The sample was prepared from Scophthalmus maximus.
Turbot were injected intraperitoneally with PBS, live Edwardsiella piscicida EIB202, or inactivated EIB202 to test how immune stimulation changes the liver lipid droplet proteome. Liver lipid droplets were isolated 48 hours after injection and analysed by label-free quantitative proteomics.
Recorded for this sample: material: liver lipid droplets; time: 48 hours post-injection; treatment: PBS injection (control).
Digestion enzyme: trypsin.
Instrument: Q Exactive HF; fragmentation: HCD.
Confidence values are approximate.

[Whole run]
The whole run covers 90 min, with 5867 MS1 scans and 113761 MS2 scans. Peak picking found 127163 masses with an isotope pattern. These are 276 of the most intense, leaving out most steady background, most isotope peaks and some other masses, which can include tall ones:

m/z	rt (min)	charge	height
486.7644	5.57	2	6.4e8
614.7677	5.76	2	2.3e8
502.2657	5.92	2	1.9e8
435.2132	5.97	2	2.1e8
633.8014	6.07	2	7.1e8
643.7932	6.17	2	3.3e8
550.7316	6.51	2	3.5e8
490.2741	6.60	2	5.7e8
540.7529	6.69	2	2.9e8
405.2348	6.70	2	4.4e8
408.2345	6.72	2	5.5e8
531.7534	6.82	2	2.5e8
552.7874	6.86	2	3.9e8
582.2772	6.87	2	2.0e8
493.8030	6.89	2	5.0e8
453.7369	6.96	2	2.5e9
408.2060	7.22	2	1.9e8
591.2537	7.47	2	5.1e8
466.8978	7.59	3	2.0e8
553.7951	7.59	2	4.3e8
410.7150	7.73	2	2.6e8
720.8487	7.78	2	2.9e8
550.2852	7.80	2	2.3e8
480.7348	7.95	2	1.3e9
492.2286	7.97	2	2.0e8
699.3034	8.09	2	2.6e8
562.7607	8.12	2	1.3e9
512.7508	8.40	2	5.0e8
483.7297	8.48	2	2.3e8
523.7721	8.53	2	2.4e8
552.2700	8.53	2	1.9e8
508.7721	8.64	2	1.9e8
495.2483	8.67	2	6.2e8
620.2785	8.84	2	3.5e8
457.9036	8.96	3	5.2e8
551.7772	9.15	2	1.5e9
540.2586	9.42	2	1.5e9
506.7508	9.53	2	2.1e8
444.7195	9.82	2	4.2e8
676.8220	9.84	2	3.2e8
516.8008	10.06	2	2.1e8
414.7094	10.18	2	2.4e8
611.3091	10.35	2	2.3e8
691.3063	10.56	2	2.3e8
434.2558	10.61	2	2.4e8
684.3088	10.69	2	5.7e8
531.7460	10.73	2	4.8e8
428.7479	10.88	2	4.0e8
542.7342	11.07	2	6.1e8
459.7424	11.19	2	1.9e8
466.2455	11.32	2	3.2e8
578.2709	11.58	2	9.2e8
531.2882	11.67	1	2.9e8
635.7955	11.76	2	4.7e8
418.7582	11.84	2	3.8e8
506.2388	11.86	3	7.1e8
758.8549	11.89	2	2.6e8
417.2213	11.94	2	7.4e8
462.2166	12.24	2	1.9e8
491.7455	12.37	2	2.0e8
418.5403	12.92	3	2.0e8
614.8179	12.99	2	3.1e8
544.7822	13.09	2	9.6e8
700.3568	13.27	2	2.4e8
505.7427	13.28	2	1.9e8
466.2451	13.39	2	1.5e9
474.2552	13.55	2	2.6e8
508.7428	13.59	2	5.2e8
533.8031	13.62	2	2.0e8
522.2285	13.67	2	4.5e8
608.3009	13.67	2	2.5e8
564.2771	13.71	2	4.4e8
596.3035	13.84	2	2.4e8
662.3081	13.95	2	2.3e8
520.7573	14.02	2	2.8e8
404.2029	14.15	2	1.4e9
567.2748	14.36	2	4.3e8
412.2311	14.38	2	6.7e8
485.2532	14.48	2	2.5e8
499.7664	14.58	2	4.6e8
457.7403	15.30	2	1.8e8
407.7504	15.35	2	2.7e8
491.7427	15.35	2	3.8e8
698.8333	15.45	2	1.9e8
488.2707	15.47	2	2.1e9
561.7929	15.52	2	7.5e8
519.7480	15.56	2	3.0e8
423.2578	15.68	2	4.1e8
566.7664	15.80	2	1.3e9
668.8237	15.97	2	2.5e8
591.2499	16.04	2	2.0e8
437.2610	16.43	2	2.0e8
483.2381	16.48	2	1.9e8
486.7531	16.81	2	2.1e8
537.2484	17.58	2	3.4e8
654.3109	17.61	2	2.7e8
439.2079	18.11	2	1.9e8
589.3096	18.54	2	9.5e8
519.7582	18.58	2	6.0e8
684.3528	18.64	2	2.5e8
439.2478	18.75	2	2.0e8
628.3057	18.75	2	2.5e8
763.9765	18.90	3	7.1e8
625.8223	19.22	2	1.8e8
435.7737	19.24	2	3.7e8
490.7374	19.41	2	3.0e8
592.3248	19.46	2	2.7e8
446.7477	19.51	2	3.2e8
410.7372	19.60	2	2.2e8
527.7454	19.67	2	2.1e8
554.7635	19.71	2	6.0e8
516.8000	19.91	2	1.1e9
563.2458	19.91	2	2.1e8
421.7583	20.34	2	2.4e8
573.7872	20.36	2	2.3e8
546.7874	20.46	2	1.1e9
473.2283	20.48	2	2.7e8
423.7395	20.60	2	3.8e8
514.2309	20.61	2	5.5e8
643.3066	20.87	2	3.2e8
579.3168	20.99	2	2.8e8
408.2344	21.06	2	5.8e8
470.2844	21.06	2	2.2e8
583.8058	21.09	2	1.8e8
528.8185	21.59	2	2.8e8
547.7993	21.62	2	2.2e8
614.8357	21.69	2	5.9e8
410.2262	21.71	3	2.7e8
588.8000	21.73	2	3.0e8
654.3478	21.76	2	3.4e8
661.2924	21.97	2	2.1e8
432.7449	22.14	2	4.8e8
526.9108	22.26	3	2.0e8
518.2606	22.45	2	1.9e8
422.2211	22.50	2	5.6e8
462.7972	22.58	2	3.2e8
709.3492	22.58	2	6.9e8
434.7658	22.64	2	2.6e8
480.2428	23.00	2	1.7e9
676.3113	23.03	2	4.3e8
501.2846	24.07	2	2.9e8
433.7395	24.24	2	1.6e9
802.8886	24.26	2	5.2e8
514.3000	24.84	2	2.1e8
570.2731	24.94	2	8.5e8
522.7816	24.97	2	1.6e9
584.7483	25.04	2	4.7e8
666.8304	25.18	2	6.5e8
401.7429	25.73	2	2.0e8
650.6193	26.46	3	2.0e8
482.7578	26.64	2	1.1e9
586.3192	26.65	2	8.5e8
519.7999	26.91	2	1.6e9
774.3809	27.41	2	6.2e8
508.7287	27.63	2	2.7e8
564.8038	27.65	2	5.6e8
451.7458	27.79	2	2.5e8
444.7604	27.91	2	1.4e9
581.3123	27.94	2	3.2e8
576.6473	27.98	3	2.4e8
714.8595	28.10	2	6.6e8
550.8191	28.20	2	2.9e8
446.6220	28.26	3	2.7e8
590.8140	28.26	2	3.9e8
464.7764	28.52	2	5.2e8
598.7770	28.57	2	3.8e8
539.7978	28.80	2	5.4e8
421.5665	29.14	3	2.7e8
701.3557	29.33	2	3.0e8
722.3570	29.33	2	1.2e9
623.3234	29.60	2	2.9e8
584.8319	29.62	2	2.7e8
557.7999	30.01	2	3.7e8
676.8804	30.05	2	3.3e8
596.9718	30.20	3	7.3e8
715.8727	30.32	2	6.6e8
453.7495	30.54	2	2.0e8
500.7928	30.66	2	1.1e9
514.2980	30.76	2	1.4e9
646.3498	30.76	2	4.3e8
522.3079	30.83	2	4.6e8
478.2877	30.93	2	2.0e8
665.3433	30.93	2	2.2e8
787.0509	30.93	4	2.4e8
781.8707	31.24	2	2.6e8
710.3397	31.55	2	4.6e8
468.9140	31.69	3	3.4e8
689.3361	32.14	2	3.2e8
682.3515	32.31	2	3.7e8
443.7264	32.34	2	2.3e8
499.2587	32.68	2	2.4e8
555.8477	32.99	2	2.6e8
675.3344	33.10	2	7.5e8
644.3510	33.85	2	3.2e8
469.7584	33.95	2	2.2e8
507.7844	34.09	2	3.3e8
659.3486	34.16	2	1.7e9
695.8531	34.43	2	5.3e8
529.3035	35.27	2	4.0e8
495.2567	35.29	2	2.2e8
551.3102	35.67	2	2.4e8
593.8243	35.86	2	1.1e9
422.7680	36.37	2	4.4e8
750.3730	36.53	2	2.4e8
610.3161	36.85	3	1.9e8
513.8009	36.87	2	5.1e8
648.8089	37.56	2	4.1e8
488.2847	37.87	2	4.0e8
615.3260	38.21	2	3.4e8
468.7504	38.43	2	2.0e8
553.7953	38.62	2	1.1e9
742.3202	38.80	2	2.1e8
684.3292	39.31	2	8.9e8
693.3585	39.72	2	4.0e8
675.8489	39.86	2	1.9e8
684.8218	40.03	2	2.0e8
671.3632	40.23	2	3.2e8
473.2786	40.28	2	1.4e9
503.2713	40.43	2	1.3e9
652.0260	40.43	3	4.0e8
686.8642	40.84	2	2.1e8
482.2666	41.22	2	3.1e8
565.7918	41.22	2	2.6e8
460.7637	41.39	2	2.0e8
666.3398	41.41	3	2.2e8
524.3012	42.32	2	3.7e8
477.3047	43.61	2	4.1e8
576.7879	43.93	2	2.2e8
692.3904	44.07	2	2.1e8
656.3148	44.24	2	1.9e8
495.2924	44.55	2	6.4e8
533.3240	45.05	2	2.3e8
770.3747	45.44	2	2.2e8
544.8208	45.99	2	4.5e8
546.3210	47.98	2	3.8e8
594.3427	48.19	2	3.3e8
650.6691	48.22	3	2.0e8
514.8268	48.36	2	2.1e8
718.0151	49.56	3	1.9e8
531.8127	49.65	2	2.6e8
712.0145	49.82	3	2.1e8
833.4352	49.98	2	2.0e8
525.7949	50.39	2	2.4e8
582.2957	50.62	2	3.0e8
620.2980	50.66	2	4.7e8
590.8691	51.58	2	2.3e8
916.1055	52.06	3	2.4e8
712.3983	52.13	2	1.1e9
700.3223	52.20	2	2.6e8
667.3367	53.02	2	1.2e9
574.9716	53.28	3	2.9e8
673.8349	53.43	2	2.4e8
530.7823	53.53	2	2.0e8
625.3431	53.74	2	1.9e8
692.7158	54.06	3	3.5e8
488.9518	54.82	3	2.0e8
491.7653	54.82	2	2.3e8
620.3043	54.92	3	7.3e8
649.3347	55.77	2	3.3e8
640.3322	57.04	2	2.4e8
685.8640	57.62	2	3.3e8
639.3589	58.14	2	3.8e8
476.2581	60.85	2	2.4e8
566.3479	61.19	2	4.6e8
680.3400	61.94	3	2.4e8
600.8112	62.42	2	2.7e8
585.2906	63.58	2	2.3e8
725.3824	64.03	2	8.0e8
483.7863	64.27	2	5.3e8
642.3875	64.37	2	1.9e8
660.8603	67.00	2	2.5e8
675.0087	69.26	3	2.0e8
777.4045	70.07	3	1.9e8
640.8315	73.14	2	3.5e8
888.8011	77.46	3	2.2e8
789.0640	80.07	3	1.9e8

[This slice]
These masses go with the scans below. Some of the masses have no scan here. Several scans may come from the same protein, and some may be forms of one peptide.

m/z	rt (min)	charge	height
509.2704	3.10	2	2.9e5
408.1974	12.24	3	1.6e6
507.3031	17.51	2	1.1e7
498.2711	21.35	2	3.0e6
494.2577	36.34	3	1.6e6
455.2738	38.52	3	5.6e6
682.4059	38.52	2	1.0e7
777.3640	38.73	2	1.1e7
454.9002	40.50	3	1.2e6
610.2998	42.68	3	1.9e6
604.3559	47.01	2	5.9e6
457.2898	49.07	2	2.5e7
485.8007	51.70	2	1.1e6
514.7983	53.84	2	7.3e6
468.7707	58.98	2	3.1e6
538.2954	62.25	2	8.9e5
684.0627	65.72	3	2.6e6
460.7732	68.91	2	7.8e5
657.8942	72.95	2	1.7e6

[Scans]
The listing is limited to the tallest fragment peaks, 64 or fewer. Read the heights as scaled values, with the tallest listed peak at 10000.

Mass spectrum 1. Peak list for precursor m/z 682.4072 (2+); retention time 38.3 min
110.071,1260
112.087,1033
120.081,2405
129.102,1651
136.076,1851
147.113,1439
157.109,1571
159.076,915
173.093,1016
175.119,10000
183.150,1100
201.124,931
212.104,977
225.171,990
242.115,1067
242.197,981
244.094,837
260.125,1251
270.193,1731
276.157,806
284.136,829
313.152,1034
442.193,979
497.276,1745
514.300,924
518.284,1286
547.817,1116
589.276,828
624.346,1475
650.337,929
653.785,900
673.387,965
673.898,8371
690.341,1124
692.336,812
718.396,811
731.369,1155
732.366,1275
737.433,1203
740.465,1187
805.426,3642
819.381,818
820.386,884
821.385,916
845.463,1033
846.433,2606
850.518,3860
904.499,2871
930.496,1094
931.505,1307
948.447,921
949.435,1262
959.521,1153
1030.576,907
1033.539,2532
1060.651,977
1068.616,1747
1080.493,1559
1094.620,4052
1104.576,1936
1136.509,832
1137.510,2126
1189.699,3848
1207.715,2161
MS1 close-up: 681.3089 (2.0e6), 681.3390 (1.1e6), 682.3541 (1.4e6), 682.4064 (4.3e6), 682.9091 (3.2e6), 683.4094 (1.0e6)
Fragment ions:
175.119 → y1 +R
514.300 → y4 +PIE
740.465 → y6 +LL
1094.620 → y9 +PQE
547.817 → y9²⁺
1207.715 → y10 +I
270.193 → b2 +RI
624.346 → b5 +PQE
737.433 → b6 +L
850.518 → b7 +L
1060.651 → b9 +PI
1189.699 → b10 +E
157.109 → y1-H2O
497.276 → y4-NH3
242.197 → a2
673.898 → parent-NH3²⁺
112.087 → R-NH3 immonium
Match: RIPQELLPIER - very strong
Protein: Peroxiredoxin-like 2A (F2P81_022605, A0A6A4S5B1)

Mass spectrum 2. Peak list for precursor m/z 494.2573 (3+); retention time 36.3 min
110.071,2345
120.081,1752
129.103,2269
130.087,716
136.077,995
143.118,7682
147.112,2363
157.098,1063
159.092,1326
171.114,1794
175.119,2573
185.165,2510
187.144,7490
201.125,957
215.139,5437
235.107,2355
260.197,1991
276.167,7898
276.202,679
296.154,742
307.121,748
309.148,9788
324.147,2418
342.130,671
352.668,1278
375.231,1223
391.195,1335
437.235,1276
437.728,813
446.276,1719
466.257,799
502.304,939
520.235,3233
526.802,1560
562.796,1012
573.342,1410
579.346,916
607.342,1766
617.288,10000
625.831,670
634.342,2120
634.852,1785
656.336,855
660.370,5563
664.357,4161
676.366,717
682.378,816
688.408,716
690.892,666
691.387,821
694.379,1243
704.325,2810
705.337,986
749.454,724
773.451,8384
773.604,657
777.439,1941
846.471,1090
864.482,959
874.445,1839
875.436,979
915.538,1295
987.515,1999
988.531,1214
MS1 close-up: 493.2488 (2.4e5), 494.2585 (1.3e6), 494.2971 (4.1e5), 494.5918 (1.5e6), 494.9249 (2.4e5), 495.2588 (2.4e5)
Fragment ions:
175.119 → y1 +R
276.167 → y2 +T
391.195 → y3 +D
520.235 → y4 +E
617.288 → y5 +P
309.148 → y5²⁺
704.325 → y6 +S
352.668 → y6²⁺
987.515 → y9 +LGI
562.796 → y10²⁺ +H
171.114 → b2 +AV
607.342 → b5 +WHL
664.357 → b6 +G
777.439 → b7 +I
864.482 → b8 +S
846.471 → b8-H2O
143.118 → a2
579.346 → a5
201.125 → int. IS
296.154 → int. WH-CO
324.147 → int. WH
342.130 → int. PED
110.071 → H immonium
159.092 → W immonium
Match: AVWHLGISPEDTR - very strong
Protein: Threonine aldolase 1 (LOC118287878, A0A8D2ZXC1)

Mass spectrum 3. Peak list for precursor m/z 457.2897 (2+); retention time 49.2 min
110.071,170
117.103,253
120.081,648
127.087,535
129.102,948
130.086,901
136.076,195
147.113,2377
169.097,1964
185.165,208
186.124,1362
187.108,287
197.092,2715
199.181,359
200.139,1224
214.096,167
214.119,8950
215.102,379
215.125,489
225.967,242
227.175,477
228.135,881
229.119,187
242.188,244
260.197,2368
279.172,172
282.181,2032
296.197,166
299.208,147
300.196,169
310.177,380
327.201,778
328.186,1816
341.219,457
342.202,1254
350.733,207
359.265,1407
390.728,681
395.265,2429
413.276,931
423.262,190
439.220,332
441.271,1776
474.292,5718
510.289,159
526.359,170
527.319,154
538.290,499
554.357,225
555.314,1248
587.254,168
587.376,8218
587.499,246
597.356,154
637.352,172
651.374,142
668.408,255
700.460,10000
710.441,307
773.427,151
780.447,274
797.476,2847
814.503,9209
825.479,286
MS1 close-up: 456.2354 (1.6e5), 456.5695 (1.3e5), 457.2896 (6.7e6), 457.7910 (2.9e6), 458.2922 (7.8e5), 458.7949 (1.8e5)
Fragment ions:
147.113 → y1 +K
260.197 → y2 +I
359.265 → y3 +V
474.292 → y4 +D
587.376 → y5 +I
700.460 → y6 +I
350.733 → y6²⁺
814.503 → y7 +N
214.119 → b2 +VN
327.201 → b3 +I
555.314 → b5 +ID
129.102 → y1-H2O
130.086 → y1-NH3
242.188 → y2-H2O
797.476 → y7-NH3
197.092 → b2-NH3
310.177 → b3-NH3
423.262 → b4-NH3
538.290 → b5-NH3
637.352 → b6-NH3
186.124 → a2
299.208 → a3
527.319 → a5
187.108 → int. DV-CO
199.181 → int. II-CO
200.139 → int. NI-CO
215.102 → int. DV
227.175 → int. II
228.135 → int. NI
229.119 → int. ID
328.186 → int. IDV
341.219 → int. NII
342.202 → int. IID
441.271 → int. IIDV
Match: VNIIDVIK - very strong
Protein: Peroxiredoxin-like 2A (F2P81_022605, A0A6A4S5B1)

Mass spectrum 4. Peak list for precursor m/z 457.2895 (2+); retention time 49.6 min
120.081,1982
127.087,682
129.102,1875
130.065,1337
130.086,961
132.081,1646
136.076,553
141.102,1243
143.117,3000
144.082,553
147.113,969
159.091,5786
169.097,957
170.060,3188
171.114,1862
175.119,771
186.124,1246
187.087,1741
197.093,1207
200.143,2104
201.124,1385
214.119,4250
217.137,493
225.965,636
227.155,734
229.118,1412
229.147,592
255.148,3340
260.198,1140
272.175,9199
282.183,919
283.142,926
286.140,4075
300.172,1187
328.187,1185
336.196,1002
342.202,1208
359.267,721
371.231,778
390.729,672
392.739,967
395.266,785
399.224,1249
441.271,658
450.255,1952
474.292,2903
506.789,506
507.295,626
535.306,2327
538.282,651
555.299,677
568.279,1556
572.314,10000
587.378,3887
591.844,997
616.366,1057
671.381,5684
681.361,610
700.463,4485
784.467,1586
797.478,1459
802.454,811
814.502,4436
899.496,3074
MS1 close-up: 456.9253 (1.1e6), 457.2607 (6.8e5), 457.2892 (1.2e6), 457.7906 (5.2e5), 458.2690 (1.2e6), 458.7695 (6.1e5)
The same precursor as scan 3 and at about the same time. The peaks in common include that scan's b2, y1, y2, y3, y4, y5, y6 and y7.
Fragment ions:
147.113 → y1 +K
260.198 → y2 +I
359.267 → y3 +V
474.292 → y4 +D
587.378 → y5 +I
700.463 → y6 +I
814.502 → y7 +N
214.119 → b2 +VN
129.102 → y1-H2O
130.086 → y1-NH3
797.478 → y7-NH3
197.093 → b2-NH3
538.282 → b5-NH3
186.124 → a2
328.187 → int. IDV
342.202 → int. IID
441.271 → int. IIDV
Match: VNIIDVIK - very strong
Protein: Peroxiredoxin-like 2A (F2P81_022605, A0A6A4S5B1)

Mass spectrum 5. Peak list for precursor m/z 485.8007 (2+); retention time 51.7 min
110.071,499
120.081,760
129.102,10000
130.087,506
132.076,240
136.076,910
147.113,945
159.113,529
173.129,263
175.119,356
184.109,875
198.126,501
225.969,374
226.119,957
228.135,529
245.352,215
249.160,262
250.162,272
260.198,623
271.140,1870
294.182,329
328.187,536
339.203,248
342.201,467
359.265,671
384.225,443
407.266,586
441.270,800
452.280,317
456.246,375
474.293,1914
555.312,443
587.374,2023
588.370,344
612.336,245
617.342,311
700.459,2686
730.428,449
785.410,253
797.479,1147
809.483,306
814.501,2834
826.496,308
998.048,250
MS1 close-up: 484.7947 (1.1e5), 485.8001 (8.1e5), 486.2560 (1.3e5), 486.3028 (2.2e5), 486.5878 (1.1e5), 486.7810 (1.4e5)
Compared with scan 3, the neutral mass is about 57.02 Da heavier. Recurring here: scan 3's y1, y2, y3, y4, y5, y6 and y7. Shifted by that mass: that scan's b2 to 271.140, b3 to 384.225, b5 to 612.336.
Fragment ions:
147.113 → y1 +K
260.198 → y2 +I
359.265 → y3 +V
474.293 → y4 +D
587.374 → y5 +I
700.459 → y6 +I
814.501 → y7 +N
271.140 → b2 +(+57.02)-VN
384.225 → b3 +I
612.336 → b5 +ID
130.087 → y1-NH3
797.479 → y7-NH3
129.102 → a1
228.135 → int. NI
328.187 → int. IDV
342.201 → int. IID
441.270 → int. IIDV
456.246 → int. NIID
Match: (+57.02)-VNIIDVIK - strong
Protein: Peroxiredoxin-like 2A (F2P81_022605, A0A6A4S5B1)

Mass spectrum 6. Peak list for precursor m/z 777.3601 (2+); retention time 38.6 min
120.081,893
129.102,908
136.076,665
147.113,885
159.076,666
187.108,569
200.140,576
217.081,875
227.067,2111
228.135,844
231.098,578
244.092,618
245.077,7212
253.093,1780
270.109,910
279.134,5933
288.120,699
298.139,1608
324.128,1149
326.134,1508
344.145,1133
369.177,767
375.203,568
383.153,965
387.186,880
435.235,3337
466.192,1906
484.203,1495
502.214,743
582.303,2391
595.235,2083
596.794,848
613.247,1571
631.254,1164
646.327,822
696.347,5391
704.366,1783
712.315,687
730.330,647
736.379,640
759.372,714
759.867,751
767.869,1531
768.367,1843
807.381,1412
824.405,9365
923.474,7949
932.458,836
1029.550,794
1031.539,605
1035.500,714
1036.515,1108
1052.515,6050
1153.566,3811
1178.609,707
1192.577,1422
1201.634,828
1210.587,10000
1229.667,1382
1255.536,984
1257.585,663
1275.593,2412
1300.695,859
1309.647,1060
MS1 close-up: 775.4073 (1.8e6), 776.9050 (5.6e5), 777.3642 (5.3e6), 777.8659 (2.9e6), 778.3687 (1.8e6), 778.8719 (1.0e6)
Fragment ions:
279.134 → y2 +PY
435.235 → y3 +R
582.303 → y4 +F
696.347 → y5 +N
824.405 → y6 +Q
923.474 → y7 +V
1052.515 → y8 +E
1153.566 → y9 +T
1210.587 → y10 +G
1309.647 → y11 +V
245.077 → b2 +ED
344.145 → b3 +V
502.214 → b5 +GT
631.254 → b6 +E
730.330 → b7 +V
1275.593 → b11
807.381 → y6-NH3
1192.577 → y10-H2O
596.794 → y10-H2O²⁺
646.327 → y11-H2O²⁺
227.067 → b2-H2O
326.134 → b3-H2O
383.153 → b4-H2O
484.203 → b5-H2O
613.247 → b6-H2O
712.315 → b7-H2O
1257.585 → b11-H2O
217.081 → a2
768.367 → parent-H2O²⁺
159.076 → int. GT
200.140 → int. VQ-CO
228.135 → int. VQ
231.098 → int. TE
270.109 → int. GTE-H2O
288.120 → int. GTE
387.186 → int. VGTE
120.081 → F immonium
136.076 → Y immonium
Match: EDVGTEVQNFRPY - strong
Protein: Peroxiredoxin-like 2A (F2P81_022605, A0A6A4S5B1)

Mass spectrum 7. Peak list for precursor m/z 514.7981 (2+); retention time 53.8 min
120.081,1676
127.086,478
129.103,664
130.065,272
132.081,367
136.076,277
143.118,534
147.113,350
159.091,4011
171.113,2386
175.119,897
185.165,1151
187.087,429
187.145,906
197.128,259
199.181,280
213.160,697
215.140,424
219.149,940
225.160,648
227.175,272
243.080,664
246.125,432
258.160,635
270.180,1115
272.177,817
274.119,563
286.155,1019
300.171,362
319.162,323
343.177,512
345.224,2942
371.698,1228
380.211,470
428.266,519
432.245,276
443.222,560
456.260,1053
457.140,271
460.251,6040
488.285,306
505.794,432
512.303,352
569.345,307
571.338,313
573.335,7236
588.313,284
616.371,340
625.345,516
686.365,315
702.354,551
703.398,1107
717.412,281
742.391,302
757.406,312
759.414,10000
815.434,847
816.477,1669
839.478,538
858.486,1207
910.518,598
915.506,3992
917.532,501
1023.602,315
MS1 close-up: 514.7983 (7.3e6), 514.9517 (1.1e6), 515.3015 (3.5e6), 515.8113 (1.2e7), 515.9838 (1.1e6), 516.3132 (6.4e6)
Fragment ions:
175.119 → y1 +R
345.224 → y3 +GL
460.251 → y4 +N(+0.98)
573.335 → y5 +L
759.414 → y6 +W
380.211 → y6²⁺
858.486 → y7 +V
915.506 → y8 +G
171.113 → b2 +LG
270.180 → b3 +V
456.260 → b4 +W
569.345 → b5 +L
443.222 → y4-NH3
742.391 → y6-NH3
371.698 → y6-NH3²⁺
143.118 → a2
428.266 → a4
505.794 → parent-H2O²⁺
258.160 → int. VW-CO
272.177 → int. WL-CO
286.155 → int. VW
300.171 → int. WL
343.177 → int. GVW
159.091 → W immonium
Match: LGVWLN(+0.98)GLR - very strong
Protein: Peroxiredoxin-like 2A (F2P81_022605, A0A6A4S5B1)

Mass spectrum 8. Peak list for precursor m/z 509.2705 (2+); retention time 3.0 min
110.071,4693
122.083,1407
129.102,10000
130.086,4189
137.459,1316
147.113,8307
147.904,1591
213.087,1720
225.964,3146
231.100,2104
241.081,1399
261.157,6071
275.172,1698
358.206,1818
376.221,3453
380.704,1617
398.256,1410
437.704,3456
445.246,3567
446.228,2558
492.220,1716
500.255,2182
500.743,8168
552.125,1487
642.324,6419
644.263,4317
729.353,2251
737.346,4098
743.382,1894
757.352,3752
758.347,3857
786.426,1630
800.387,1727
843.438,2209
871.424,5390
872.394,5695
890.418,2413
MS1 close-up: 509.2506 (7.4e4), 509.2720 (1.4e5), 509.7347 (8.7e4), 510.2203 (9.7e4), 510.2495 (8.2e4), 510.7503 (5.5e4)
Fragment ions:
147.113 → y1 +K
275.172 → y3 +GA
376.221 → y4 +T
398.256 → b3 +RLQ
642.324 → b5 +ED
743.382 → b6 +T
800.387 → b7 +G
871.424 → b8 +A
129.102 → y1-H2O
130.086 → y1-NH3
358.206 → y4-H2O
843.438 → a8
500.255 → parent-H2O²⁺
Match: RLQEDTGAK - very strong
Protein: KH domain-containing, RNA-binding, signal transduction-associated protein 1 (F2P81_003672, A0A6A4TMQ7)

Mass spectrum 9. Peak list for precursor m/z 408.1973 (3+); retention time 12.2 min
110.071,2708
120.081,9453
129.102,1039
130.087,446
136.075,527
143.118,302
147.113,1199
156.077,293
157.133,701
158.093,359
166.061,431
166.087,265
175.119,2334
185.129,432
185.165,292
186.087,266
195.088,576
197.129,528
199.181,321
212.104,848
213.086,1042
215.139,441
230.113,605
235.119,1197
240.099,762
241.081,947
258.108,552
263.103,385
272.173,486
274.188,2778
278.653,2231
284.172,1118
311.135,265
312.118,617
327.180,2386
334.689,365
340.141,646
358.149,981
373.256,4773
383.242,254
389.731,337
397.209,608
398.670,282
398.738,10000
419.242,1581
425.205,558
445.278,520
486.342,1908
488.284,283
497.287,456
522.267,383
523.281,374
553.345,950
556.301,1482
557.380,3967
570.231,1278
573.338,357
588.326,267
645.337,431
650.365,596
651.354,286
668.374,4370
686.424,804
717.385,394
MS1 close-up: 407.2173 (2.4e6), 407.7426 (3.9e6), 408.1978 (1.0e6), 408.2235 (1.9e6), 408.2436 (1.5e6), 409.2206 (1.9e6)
Fragment ions:
175.119 → y1 +R
272.173 → y2 +P
419.242 → y3 +F
556.301 → y4 +H
278.653 → y4²⁺
327.180 → y5²⁺ +P
195.088 → b2 +HG
358.149 → b3 +Y
570.231 → b5 +PD
158.093 → y1-NH3
340.141 → b3-H2O
110.071 → H immonium
120.081 → F immonium
136.075 → Y immonium
Match: HGYPDPHFPR - very strong
Protein: Threonine aldolase 1 (LOC118287878, A0A8D2ZXC1)
Probably mixed in: QEALVVR [z=2] - b2 258.108, y2 274.188, y3 373.256, y4 486.342, y5 557.380, y6 686.424

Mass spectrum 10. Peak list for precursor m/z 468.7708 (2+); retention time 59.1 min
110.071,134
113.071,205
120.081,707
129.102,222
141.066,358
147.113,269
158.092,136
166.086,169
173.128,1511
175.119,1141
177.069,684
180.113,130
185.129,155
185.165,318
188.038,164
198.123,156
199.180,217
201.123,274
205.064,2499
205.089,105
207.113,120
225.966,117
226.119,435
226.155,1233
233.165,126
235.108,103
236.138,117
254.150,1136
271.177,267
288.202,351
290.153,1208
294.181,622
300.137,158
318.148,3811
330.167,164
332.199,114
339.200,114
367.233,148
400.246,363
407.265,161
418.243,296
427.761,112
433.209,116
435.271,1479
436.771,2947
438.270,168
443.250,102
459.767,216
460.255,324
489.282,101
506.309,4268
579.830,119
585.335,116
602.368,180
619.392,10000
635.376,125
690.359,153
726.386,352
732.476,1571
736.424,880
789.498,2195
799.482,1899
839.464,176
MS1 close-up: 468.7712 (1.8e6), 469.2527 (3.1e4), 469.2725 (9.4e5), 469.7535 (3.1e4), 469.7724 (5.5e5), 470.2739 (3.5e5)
Fragment ions:
175.119 → y1 +R
288.202 → y2 +L
435.271 → y3 +F
506.309 → y4 +A
619.392 → y5 +L
732.476 → y6 +I
789.498 → y7 +G
205.064 → b2 +M(+15.99)G
318.148 → b3 +I
158.092 → y1-NH3
271.177 → y2-NH3
418.243 → y3-NH3
489.282 → y4-NH3
602.368 → y5-NH3
141.066 → b2-CH4SO
254.150 → b3-CH4SO
300.137 → b3-H2O
367.233 → b4-CH4SO
438.270 → b5-CH4SO
585.335 → b6-CH4SO
177.069 → a2
290.153 → a3
436.771 → parent-CH4SO²⁺
459.767 → parent-H2O²⁺
460.255 → parent-NH3²⁺
185.129 → int. LA
332.199 → int. LAF
120.081 → F immonium
Match: M(+15.99)GILAFLR - very strong
Protein: Peroxiredoxin-like 2A (F2P81_022605, A0A6A4S5B1)

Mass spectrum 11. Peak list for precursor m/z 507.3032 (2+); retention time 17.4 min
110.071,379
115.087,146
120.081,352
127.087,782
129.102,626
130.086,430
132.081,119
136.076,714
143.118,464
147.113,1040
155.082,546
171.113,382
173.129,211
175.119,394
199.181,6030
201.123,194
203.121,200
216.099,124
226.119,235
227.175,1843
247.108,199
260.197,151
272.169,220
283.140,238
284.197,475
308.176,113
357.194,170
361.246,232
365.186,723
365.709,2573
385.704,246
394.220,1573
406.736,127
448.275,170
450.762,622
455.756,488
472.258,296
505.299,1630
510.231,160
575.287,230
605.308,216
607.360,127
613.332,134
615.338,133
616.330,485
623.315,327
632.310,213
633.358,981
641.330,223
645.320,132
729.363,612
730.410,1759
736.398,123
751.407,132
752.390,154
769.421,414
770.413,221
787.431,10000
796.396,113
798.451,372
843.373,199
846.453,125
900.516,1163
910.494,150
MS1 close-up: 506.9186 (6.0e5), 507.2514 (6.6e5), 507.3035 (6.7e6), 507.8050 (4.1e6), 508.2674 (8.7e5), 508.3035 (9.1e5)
Fragment ions:
147.113 → y1 +K
260.197 → y2 +I
361.246 → y3 +T
448.275 → y4 +S
505.299 → y5 +G
633.358 → y6 +Q
730.410 → y7 +P
365.709 → y7²⁺
787.431 → y8 +G
394.220 → y8²⁺
900.516 → y9 +L
450.762 → y9²⁺
227.175 → b2 +LL
284.197 → b3 +G
129.102 → y1-H2O
130.086 → y1-NH3
616.330 → y6-NH3
308.176 → y6-H2O²⁺
357.194 → y7-NH3²⁺
769.421 → y8-H2O
385.704 → y8-NH3²⁺
736.398 → b8-H2O
199.181 → a2
127.087 → int. GP-CO
143.118 → int. LG-CO
155.082 → int. GP
171.113 → int. LG
226.119 → int. PQ
283.140 → int. GPQ
Match: LLGPQGSTIK - very strong
Protein: KH domain-containing, RNA-binding, signal transduction-associated protein 1 (F2P81_003672, A0A6A4TMQ7)

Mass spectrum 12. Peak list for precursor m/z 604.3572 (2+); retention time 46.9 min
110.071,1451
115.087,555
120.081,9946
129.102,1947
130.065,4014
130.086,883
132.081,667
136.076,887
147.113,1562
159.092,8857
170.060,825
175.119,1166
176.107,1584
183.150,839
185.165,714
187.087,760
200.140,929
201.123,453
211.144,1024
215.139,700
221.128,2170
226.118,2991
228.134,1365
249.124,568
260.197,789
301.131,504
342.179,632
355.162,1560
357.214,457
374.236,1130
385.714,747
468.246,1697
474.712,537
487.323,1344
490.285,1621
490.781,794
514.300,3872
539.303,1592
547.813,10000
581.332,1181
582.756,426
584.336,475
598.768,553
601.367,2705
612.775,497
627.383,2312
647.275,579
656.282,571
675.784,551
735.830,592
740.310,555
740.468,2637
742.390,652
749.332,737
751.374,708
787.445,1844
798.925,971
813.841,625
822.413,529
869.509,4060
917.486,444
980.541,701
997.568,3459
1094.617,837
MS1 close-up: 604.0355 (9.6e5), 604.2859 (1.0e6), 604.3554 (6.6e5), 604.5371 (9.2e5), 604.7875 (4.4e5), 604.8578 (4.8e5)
Relative to scan 1, the neutral mass is about 156.10 Da lighter. The peaks in common include that scan's y1, y4, y6, y9 and y9²⁺. Shifted by that mass: scan 1's b5 to 468.246 (b4 here), b6 to 581.332 (b5 here).
Fragment ions:
175.119 → y1 +R
514.300 → y4 +PIE
627.383 → y5 +L
740.468 → y6 +L
869.509 → y7 +E
997.568 → y8 +Q
1094.617 → y9 +P
547.813 → y9²⁺
211.144 → b2 +IP
468.246 → b4 +QE
581.332 → b5 +L
980.541 → y8-NH3
490.285 → y8-H2O²⁺
539.303 → y9-NH3²⁺
183.150 → a2
355.162 → int. PQE
Match: IPQELLPIER - very strong
Protein: Peroxiredoxin-like 2A (F2P81_022605, A0A6A4S5B1)

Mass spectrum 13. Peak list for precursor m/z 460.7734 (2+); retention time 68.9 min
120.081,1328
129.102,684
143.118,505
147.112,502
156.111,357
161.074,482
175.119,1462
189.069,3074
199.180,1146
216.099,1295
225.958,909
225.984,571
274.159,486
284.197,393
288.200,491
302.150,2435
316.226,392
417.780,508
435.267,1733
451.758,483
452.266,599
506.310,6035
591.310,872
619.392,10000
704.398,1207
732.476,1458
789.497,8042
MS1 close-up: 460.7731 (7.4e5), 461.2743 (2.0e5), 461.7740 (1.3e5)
Relative to scan 10, the neutral mass is about 15.99 Da lighter. Recurring here: that scan's y1, y2, y3, y4, y5, y6 and y7. Moved by the same mass: that scan's b2 to 189.069, b3 to 302.150.
Fragment ions:
175.119 → y1 +R
288.200 → y2 +L
435.267 → y3 +F
506.310 → y4 +A
619.392 → y5 +L
732.476 → y6 +I
789.497 → y7 +G
189.069 → b2 +MG
302.150 → b3 +I
161.074 → a2
274.159 → a3
452.266 → parent-NH3²⁺
284.197 → int. GIL
120.081 → F immonium
Match: MGILAFLR - very strong
Protein: Peroxiredoxin-like 2A (F2P81_022605, A0A6A4S5B1)

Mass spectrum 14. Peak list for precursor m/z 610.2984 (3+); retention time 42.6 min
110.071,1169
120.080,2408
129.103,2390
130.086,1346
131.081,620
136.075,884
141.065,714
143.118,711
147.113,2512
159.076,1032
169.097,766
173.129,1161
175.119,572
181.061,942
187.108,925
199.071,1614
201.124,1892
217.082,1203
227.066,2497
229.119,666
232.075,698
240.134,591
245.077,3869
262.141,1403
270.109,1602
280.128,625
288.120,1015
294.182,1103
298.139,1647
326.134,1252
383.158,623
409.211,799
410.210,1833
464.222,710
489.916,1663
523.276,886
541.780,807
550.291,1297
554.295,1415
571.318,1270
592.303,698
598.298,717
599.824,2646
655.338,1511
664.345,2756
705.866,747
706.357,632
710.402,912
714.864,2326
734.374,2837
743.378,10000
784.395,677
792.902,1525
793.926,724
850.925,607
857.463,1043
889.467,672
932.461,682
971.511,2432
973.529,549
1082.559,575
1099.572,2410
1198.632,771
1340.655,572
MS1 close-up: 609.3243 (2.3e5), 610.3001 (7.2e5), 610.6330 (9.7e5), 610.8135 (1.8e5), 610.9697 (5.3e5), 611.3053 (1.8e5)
Compared with scan 6, the neutral mass is about 275.17 Da heavier. The peaks in common include that scan's b2. Moved by the same mass: that scan's y2 to 554.295 (y4 here), y3 to 710.402 (y5 here), y4 to 857.463 (y6 here), y5 to 971.511 (y7 here), y6 to 1099.572 (y8 here).
Fragment ions:
147.113 → y1 +K
294.182 → y2 +F
554.295 → y4 +PY
710.402 → y5 +R
857.463 → y6 +F
971.511 → y7 +N
1099.572 → y8 +Q
550.291 → y8²⁺
1198.632 → y9 +V
599.824 → y9²⁺
664.345 → y10²⁺ +E
714.864 → y11²⁺ +T
743.378 → y12²⁺ +G
792.902 → y13²⁺ +V
245.077 → b2 +ED
129.103 → y1-H2O
130.086 → y1-NH3
1082.559 → y8-NH3
541.780 → y8-NH3²⁺
655.338 → y10-H2O²⁺
705.866 → y11-H2O²⁺
706.357 → y11-NH3²⁺
734.374 → y12-H2O²⁺
784.395 → y13-NH3²⁺
227.066 → b2-H2O
326.134 → b3-H2O
383.158 → b4-H2O
217.082 → a2
131.081 → int. GT-CO
141.065 → int. GT-H2O
159.076 → int. GT
201.124 → int. EV-CO
229.119 → int. EV
270.109 → int. GTE-H2O
288.120 → int. GTE
120.080 → F immonium
136.075 → Y immonium
Match: EDVGTEVQNFRPYFK - very strong
Protein: Peroxiredoxin-like 2A (F2P81_022605, A0A6A4S5B1)

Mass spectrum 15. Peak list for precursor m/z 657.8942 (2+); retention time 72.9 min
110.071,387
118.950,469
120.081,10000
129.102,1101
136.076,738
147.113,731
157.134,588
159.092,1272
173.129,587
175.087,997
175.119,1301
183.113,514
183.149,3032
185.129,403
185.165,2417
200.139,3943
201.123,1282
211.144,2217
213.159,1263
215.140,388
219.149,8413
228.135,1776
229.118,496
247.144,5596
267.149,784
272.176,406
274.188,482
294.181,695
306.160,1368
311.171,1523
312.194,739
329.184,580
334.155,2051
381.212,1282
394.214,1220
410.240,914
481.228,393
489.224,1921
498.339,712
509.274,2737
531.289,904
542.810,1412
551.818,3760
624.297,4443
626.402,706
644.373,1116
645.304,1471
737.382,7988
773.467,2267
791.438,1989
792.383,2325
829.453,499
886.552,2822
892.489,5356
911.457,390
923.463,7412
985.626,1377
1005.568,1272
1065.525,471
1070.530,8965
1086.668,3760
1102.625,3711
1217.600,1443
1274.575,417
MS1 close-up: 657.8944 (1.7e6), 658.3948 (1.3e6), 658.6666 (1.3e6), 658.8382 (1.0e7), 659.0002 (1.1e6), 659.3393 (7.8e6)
Fragment ions:
175.119 → y1 +R
274.188 → y2 +V
531.289 → y4 +QE
644.373 → y5 +L
791.438 → y6 +F
892.489 → y7 +T
1005.568 → y8 +L
1102.625 → y9 +P
551.818 → y9²⁺
213.159 → b2 +VL
542.810 → y9-H2O²⁺
185.165 → a2
294.181 → int. PLT-H2O
312.194 → int. PLT
120.081 → F immonium
Match: VLPLTFLQEVR - very strong
Protein: Threonine aldolase 1 (LOC118287878, A0A8D2ZXC1)

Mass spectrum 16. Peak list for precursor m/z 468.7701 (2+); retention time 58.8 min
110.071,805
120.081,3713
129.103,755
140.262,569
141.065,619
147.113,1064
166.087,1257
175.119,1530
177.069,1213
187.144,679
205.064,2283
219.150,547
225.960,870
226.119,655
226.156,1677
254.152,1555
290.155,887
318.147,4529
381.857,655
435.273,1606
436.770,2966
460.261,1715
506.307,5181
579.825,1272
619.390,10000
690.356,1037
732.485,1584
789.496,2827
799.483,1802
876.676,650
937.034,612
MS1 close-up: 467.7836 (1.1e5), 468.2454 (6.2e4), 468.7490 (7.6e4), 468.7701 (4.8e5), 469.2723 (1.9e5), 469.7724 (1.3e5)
The same precursor as scan 10 and at about the same time. Recurring here: that scan's b2, b3, y1, y3, y4, y5, y6 and y7.
Fragment ions:
175.119 → y1 +R
435.273 → y3 +FL
506.307 → y4 +A
619.390 → y5 +L
732.485 → y6 +I
789.496 → y7 +G
205.064 → b2 +M(+15.99)G
318.147 → b3 +I
141.065 → b2-CH4SO
254.152 → b3-CH4SO
177.069 → a2
290.155 → a3
436.770 → parent-CH4SO²⁺
460.261 → parent-NH3²⁺
120.081 → F immonium
Match: M(+15.99)GILAFLR - very strong
Protein: Peroxiredoxin-like 2A (F2P81_022605, A0A6A4S5B1)

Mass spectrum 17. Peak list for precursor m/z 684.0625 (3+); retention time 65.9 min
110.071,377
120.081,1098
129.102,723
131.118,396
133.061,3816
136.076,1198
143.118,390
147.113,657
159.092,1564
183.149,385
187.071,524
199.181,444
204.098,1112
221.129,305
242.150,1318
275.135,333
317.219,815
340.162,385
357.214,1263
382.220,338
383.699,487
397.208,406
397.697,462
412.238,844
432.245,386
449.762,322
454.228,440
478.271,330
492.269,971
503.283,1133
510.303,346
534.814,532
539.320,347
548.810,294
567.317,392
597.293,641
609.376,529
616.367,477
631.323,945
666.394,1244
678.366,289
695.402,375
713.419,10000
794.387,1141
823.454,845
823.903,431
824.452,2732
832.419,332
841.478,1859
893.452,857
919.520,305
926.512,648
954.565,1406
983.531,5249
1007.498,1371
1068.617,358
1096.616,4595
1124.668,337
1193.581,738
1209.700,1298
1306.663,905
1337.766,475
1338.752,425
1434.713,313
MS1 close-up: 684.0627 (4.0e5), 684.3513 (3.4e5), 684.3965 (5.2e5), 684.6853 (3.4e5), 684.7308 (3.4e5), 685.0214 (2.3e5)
Fragment ions:
147.113 → y1 +K
317.219 → y3 +GI
432.245 → y4 +D
503.283 → y5 +A
616.367 → y6 +I
713.419 → y7 +P
357.214 → y7²⁺
841.478 → y8 +Q
954.565 → y9 +L
1124.668 → y11 +GL
510.303 → b5
609.376 → b6 +V
666.394 → b7 +G
926.512 → b9 +PY
983.531 → b10 +G
492.269 → b10²⁺
1096.616 → b11 +L
548.810 → b11²⁺
1209.700 → b12 +L
1337.766 → b13 +Q
129.102 → y1-H2O
824.452 → y8-NH3
412.238 → y8-H2O²⁺
1068.617 → a11
187.071 → int. AD
242.150 → int. LQ
397.208 → int. PIAD
454.228 → int. PIADG
567.317 → int. PIADGI
136.076 → Y immonium
Match: KGPNIVGPYGLLQPIADGIK - very strong
Protein: NADH-ubiquinone oxidoreductase chain 1 (ND1, C7S7A6)

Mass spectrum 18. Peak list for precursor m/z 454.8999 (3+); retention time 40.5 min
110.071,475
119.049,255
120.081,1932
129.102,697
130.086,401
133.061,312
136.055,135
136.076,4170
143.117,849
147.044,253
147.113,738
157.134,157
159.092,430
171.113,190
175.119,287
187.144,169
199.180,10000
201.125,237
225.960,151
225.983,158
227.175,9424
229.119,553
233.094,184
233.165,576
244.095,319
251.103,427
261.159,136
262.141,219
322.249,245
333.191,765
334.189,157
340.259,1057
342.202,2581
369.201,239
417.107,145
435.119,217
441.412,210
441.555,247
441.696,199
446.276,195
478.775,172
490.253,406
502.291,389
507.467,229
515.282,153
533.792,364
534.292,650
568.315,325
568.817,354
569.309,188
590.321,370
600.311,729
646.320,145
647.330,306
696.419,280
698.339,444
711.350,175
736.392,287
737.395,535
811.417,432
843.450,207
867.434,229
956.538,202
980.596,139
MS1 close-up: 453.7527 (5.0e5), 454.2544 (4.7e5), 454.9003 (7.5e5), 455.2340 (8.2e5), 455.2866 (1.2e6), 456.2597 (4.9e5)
Fragment ions:
147.113 → y1 +K
333.191 → y2 +W
446.276 → y3 +I
696.419 → y5 +HL
843.450 → y6 +M(+15.99)
956.538 → y7 +L
478.775 → y7²⁺
600.311 → y9²⁺ +DQ
129.102 → y1-H2O
130.086 → y1-NH3
534.292 → y8-NH3²⁺
568.315 → y9-CH4SO²⁺
251.103 → a2
110.071 → H immonium
136.076 → Y immonium
159.092 → W immonium
568.817 → y9-CH4SO²⁺ isotope
Match: YDQLM(+15.99)HLIWK - very strong
Protein: NADH-ubiquinone oxidoreductase chain 1 (ND1, C7S7A6)

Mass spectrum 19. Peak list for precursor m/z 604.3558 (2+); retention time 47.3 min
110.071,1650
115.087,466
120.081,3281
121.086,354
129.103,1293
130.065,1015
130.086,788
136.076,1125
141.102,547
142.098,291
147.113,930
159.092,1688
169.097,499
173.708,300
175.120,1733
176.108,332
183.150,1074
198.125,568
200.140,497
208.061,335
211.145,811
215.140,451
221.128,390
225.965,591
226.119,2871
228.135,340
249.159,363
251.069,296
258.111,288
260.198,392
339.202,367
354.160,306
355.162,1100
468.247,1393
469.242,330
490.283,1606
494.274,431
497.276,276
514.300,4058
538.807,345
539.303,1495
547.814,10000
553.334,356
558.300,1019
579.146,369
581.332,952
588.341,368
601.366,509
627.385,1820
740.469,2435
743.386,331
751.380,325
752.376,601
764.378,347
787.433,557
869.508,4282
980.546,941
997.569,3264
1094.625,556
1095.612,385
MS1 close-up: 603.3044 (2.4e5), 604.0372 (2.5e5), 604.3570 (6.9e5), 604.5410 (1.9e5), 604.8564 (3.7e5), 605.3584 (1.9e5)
Same precursor as scan 12 and at about the same time. Shared peaks include scan 12's y1, y4, y5, y6, y7, y8, y9 and y9²⁺.
Fragment ions:
175.120 → y1 +R
514.300 → y4 +PIE
627.385 → y5 +L
740.469 → y6 +L
869.508 → y7 +E
997.569 → y8 +Q
1094.625 → y9 +P
547.814 → y9²⁺
211.145 → b2 +IP
339.202 → b3 +Q
468.247 → b4 +E
581.332 → b5 +L
497.276 → y4-NH3
980.546 → y8-NH3
490.283 → y8-H2O²⁺
538.807 → y9-H2O²⁺
539.303 → y9-NH3²⁺
183.150 → a2
553.334 → a5
198.125 → int. PQ-CO
226.119 → int. PQ
258.111 → int. QE
355.162 → int. PQE
Match: IPQELLPIER - very strong
Protein: Peroxiredoxin-like 2A (F2P81_022605, A0A6A4S5B1)

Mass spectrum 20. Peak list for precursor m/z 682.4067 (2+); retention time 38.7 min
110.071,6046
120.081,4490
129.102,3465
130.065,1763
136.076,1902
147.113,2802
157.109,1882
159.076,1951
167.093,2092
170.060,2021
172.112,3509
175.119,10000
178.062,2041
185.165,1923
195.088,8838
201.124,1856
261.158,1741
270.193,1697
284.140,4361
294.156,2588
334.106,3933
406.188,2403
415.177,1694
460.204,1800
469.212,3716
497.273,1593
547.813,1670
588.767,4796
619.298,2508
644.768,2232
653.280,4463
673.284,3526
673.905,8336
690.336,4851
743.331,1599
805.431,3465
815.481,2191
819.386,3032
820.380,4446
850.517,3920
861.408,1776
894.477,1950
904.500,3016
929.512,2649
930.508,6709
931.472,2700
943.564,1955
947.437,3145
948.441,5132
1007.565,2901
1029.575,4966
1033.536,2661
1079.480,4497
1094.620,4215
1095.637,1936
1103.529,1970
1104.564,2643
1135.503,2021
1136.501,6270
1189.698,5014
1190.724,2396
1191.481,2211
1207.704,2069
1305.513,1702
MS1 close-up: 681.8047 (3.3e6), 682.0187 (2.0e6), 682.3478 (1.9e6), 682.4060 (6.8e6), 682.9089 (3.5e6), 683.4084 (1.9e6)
Same precursor as scan 1 and at about the same time. The peaks in common include scan 1's b2, b7, b10, y1, y9, y9²⁺ and y10.
Fragment ions:
175.119 → y1 +R
1094.620 → y9
547.813 → y9²⁺
1207.704 → y10 +I
270.193 → b2 +RI
850.517 → b7
1189.698 → b10 +PIE
157.109 → y1-H2O
497.273 → y4-NH3
Match: RIPQELLPIER - strong
Protein: Peroxiredoxin-like 2A (F2P81_022605, A0A6A4S5B1)
Probably mixed in: TGTAEVSSILEEK [z=2] - y1 147.113, b2 159.076, b5 460.204, y7 805.431, y8 904.500, y9 1033.536

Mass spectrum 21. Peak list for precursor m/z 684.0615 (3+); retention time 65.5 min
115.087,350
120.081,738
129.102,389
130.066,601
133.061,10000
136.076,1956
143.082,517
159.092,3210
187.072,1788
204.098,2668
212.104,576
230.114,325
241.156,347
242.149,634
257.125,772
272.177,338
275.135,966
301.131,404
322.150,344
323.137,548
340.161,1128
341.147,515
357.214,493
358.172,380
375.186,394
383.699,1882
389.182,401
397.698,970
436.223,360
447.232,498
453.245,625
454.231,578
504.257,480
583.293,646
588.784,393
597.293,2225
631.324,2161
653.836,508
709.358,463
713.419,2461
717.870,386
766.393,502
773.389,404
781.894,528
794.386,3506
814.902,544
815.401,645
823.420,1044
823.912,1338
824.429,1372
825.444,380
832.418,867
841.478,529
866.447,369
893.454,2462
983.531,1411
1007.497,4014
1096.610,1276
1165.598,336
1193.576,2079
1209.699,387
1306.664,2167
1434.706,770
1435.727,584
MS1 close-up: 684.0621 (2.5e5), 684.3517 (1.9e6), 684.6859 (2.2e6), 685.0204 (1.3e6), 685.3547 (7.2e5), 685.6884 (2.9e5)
The same precursor as scan 17 and at about the same time. The peaks in common include that scan's b10, b11, b12, y7, y7²⁺ and y8.
Fragment ions:
713.419 → y7
357.214 → y7²⁺
841.478 → y8 +Q
983.531 → b10
1096.610 → b11 +L
1209.699 → b12 +L
129.102 → y1-H2O
136.076 → Y immonium
Match: KGPNIVGPYGLLQPIADGIK - weak
Protein: NADH-ubiquinone oxidoreductase chain 1 (ND1, C7S7A6), if the peptide is right

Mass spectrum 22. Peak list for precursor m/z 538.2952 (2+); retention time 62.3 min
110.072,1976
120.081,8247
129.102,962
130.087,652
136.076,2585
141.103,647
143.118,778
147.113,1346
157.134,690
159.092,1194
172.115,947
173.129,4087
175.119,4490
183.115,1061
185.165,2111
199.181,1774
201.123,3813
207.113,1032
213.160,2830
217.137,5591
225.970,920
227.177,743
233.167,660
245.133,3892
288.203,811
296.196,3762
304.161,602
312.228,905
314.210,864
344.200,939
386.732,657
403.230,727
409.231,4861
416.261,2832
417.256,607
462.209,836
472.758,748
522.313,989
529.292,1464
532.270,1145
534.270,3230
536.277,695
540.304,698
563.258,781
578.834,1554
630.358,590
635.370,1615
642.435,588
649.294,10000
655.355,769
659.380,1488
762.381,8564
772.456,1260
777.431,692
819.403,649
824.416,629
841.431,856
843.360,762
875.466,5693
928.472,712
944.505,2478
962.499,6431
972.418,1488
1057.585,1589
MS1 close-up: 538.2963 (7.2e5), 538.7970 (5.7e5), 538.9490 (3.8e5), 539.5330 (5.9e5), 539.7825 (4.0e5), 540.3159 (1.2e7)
Fragment ions:
175.119 → y1 +R
304.161 → y2 +E
403.230 → y3 +V
534.270 → y4 +M
649.294 → y5 +D
762.381 → y6 +L
875.466 → y7 +L
962.499 → y8 +S
201.123 → b2 +LS
314.210 → b3 +L
183.115 → b2-H2O
296.196 → b3-H2O
655.355 → b6-H2O
173.129 → a2
529.292 → parent-H2O²⁺
199.181 → int. LL-CO
227.177 → int. LL
Match: LSLLDMVER - very strong
Protein: Threonine aldolase 1 (LOC118287878, A0A8D2ZXC1)
Probably mixed in: MLVLVLGDLHIPHR [z=3] - b2 245.133, b3 344.200, y3 409.231, y4 522.313, y6 772.456, y8 944.505, y9 1057.585

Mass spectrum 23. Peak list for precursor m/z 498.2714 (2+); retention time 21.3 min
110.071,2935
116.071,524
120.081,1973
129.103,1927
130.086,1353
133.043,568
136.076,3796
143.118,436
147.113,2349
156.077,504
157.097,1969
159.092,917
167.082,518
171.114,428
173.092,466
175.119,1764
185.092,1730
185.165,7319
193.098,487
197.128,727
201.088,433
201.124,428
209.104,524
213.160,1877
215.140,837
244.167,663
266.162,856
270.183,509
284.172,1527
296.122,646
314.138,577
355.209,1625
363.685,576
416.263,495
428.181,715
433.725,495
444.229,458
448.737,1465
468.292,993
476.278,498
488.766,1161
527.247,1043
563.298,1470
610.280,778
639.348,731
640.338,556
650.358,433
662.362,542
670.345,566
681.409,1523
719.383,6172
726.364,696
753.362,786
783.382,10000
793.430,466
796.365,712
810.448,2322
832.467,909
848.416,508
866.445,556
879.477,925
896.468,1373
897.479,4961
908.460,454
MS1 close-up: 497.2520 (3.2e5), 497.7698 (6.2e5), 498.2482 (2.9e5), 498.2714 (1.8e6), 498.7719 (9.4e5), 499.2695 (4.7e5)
Fragment ions:
175.119 → y1 +R
416.263 → y3 +QL
563.298 → y4 +M(+15.99)
726.364 → y5 +Y
363.685 → y5²⁺
783.382 → y6 +G
896.468 → y7 +L
448.737 → y7²⁺
213.160 → b2 +VL
270.183 → b3 +G
662.362 → y5-CH4SO
719.383 → y6-CH4SO
832.467 → y7-CH4SO
185.165 → a2
136.076 → Y immonium
Match: VLGYM(+15.99)QLR - very strong
Protein: NADH-ubiquinone oxidoreductase chain 1 (ND1, C7S7A6)

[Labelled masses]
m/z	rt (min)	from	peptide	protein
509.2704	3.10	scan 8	RLQEDTGAK	KH domain-containing, RNA-binding, signal transduction-associated protein 1 (A0A6A4TMQ7)
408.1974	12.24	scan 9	HGYPDPHFPR	Threonine aldolase 1 (A0A8D2ZXC1)
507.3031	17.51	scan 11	LLGPQGSTIK	KH domain-containing, RNA-binding, signal transduction-associated protein 1 (A0A6A4TMQ7)
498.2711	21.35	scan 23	VLGYM(+15.99)QLR	ND1
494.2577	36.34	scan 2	AVWHLGISPEDTR	Threonine aldolase 1 (A0A8D2ZXC1)
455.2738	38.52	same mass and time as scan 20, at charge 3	RIPQELLPIER	Peroxiredoxin-like 2A (A0A6A4S5B1)
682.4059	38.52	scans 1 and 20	RIPQELLPIER	Peroxiredoxin-like 2A (A0A6A4S5B1)
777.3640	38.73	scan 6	EDVGTEVQNFRPY	Peroxiredoxin-like 2A (A0A6A4S5B1)
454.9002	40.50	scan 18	YDQLM(+15.99)HLIWK	ND1
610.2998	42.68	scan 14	EDVGTEVQNFRPYFK	Peroxiredoxin-like 2A (A0A6A4S5B1)
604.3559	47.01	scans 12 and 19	IPQELLPIER	Peroxiredoxin-like 2A (A0A6A4S5B1)
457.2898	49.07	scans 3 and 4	VNIIDVIK	Peroxiredoxin-like 2A (A0A6A4S5B1)
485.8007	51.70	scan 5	(+57.02)-VNIIDVIK	Peroxiredoxin-like 2A (A0A6A4S5B1)
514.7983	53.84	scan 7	LGVWLN(+0.98)GLR	Peroxiredoxin-like 2A (A0A6A4S5B1)
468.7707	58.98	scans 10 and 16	M(+15.99)GILAFLR	Peroxiredoxin-like 2A (A0A6A4S5B1)
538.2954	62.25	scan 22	LSLLDMVER	Threonine aldolase 1 (A0A8D2ZXC1)
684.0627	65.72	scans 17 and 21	KGPNIVGPYGLLQPIADGIK	ND1
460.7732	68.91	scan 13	MGILAFLR	Peroxiredoxin-like 2A (A0A6A4S5B1)
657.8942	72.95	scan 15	VLPLTFLQEVR	Threonine aldolase 1 (A0A8D2ZXC1)

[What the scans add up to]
- Scans 1, 3, 4, 5, 6, 7, 10, 12, 13, 14, 16, 19 and 20: 7 peptides of Peroxiredoxin-like 2A (F2P81_022605, A0A6A4S5B1). These scans cover residues 374-388, 407-423, 466-473 and 477-487 of its 488 residues.
- Scans 2, 9, 15 and 22: 4 peptides of Threonine aldolase 1 (LOC118287878, A0A8D2ZXC1). These scans cover residues 185-194, 211-221, 308-316 and 397-409 of its 430 residues.
- Scans 8 and 11: 2 peptides of KH domain-containing, RNA-binding, signal transduction-associated protein 1 (F2P81_003672, A0A6A4TMQ7). These scans cover residues 80-98 of its 419 residues.
- Scans 17, 18 and 23: 3 peptides of NADH-ubiquinone oxidoreductase chain 1 (ND1, C7S7A6). These scans cover residues 33-60 and 288-297 of its 324 residues. Scan 21 may belong here too.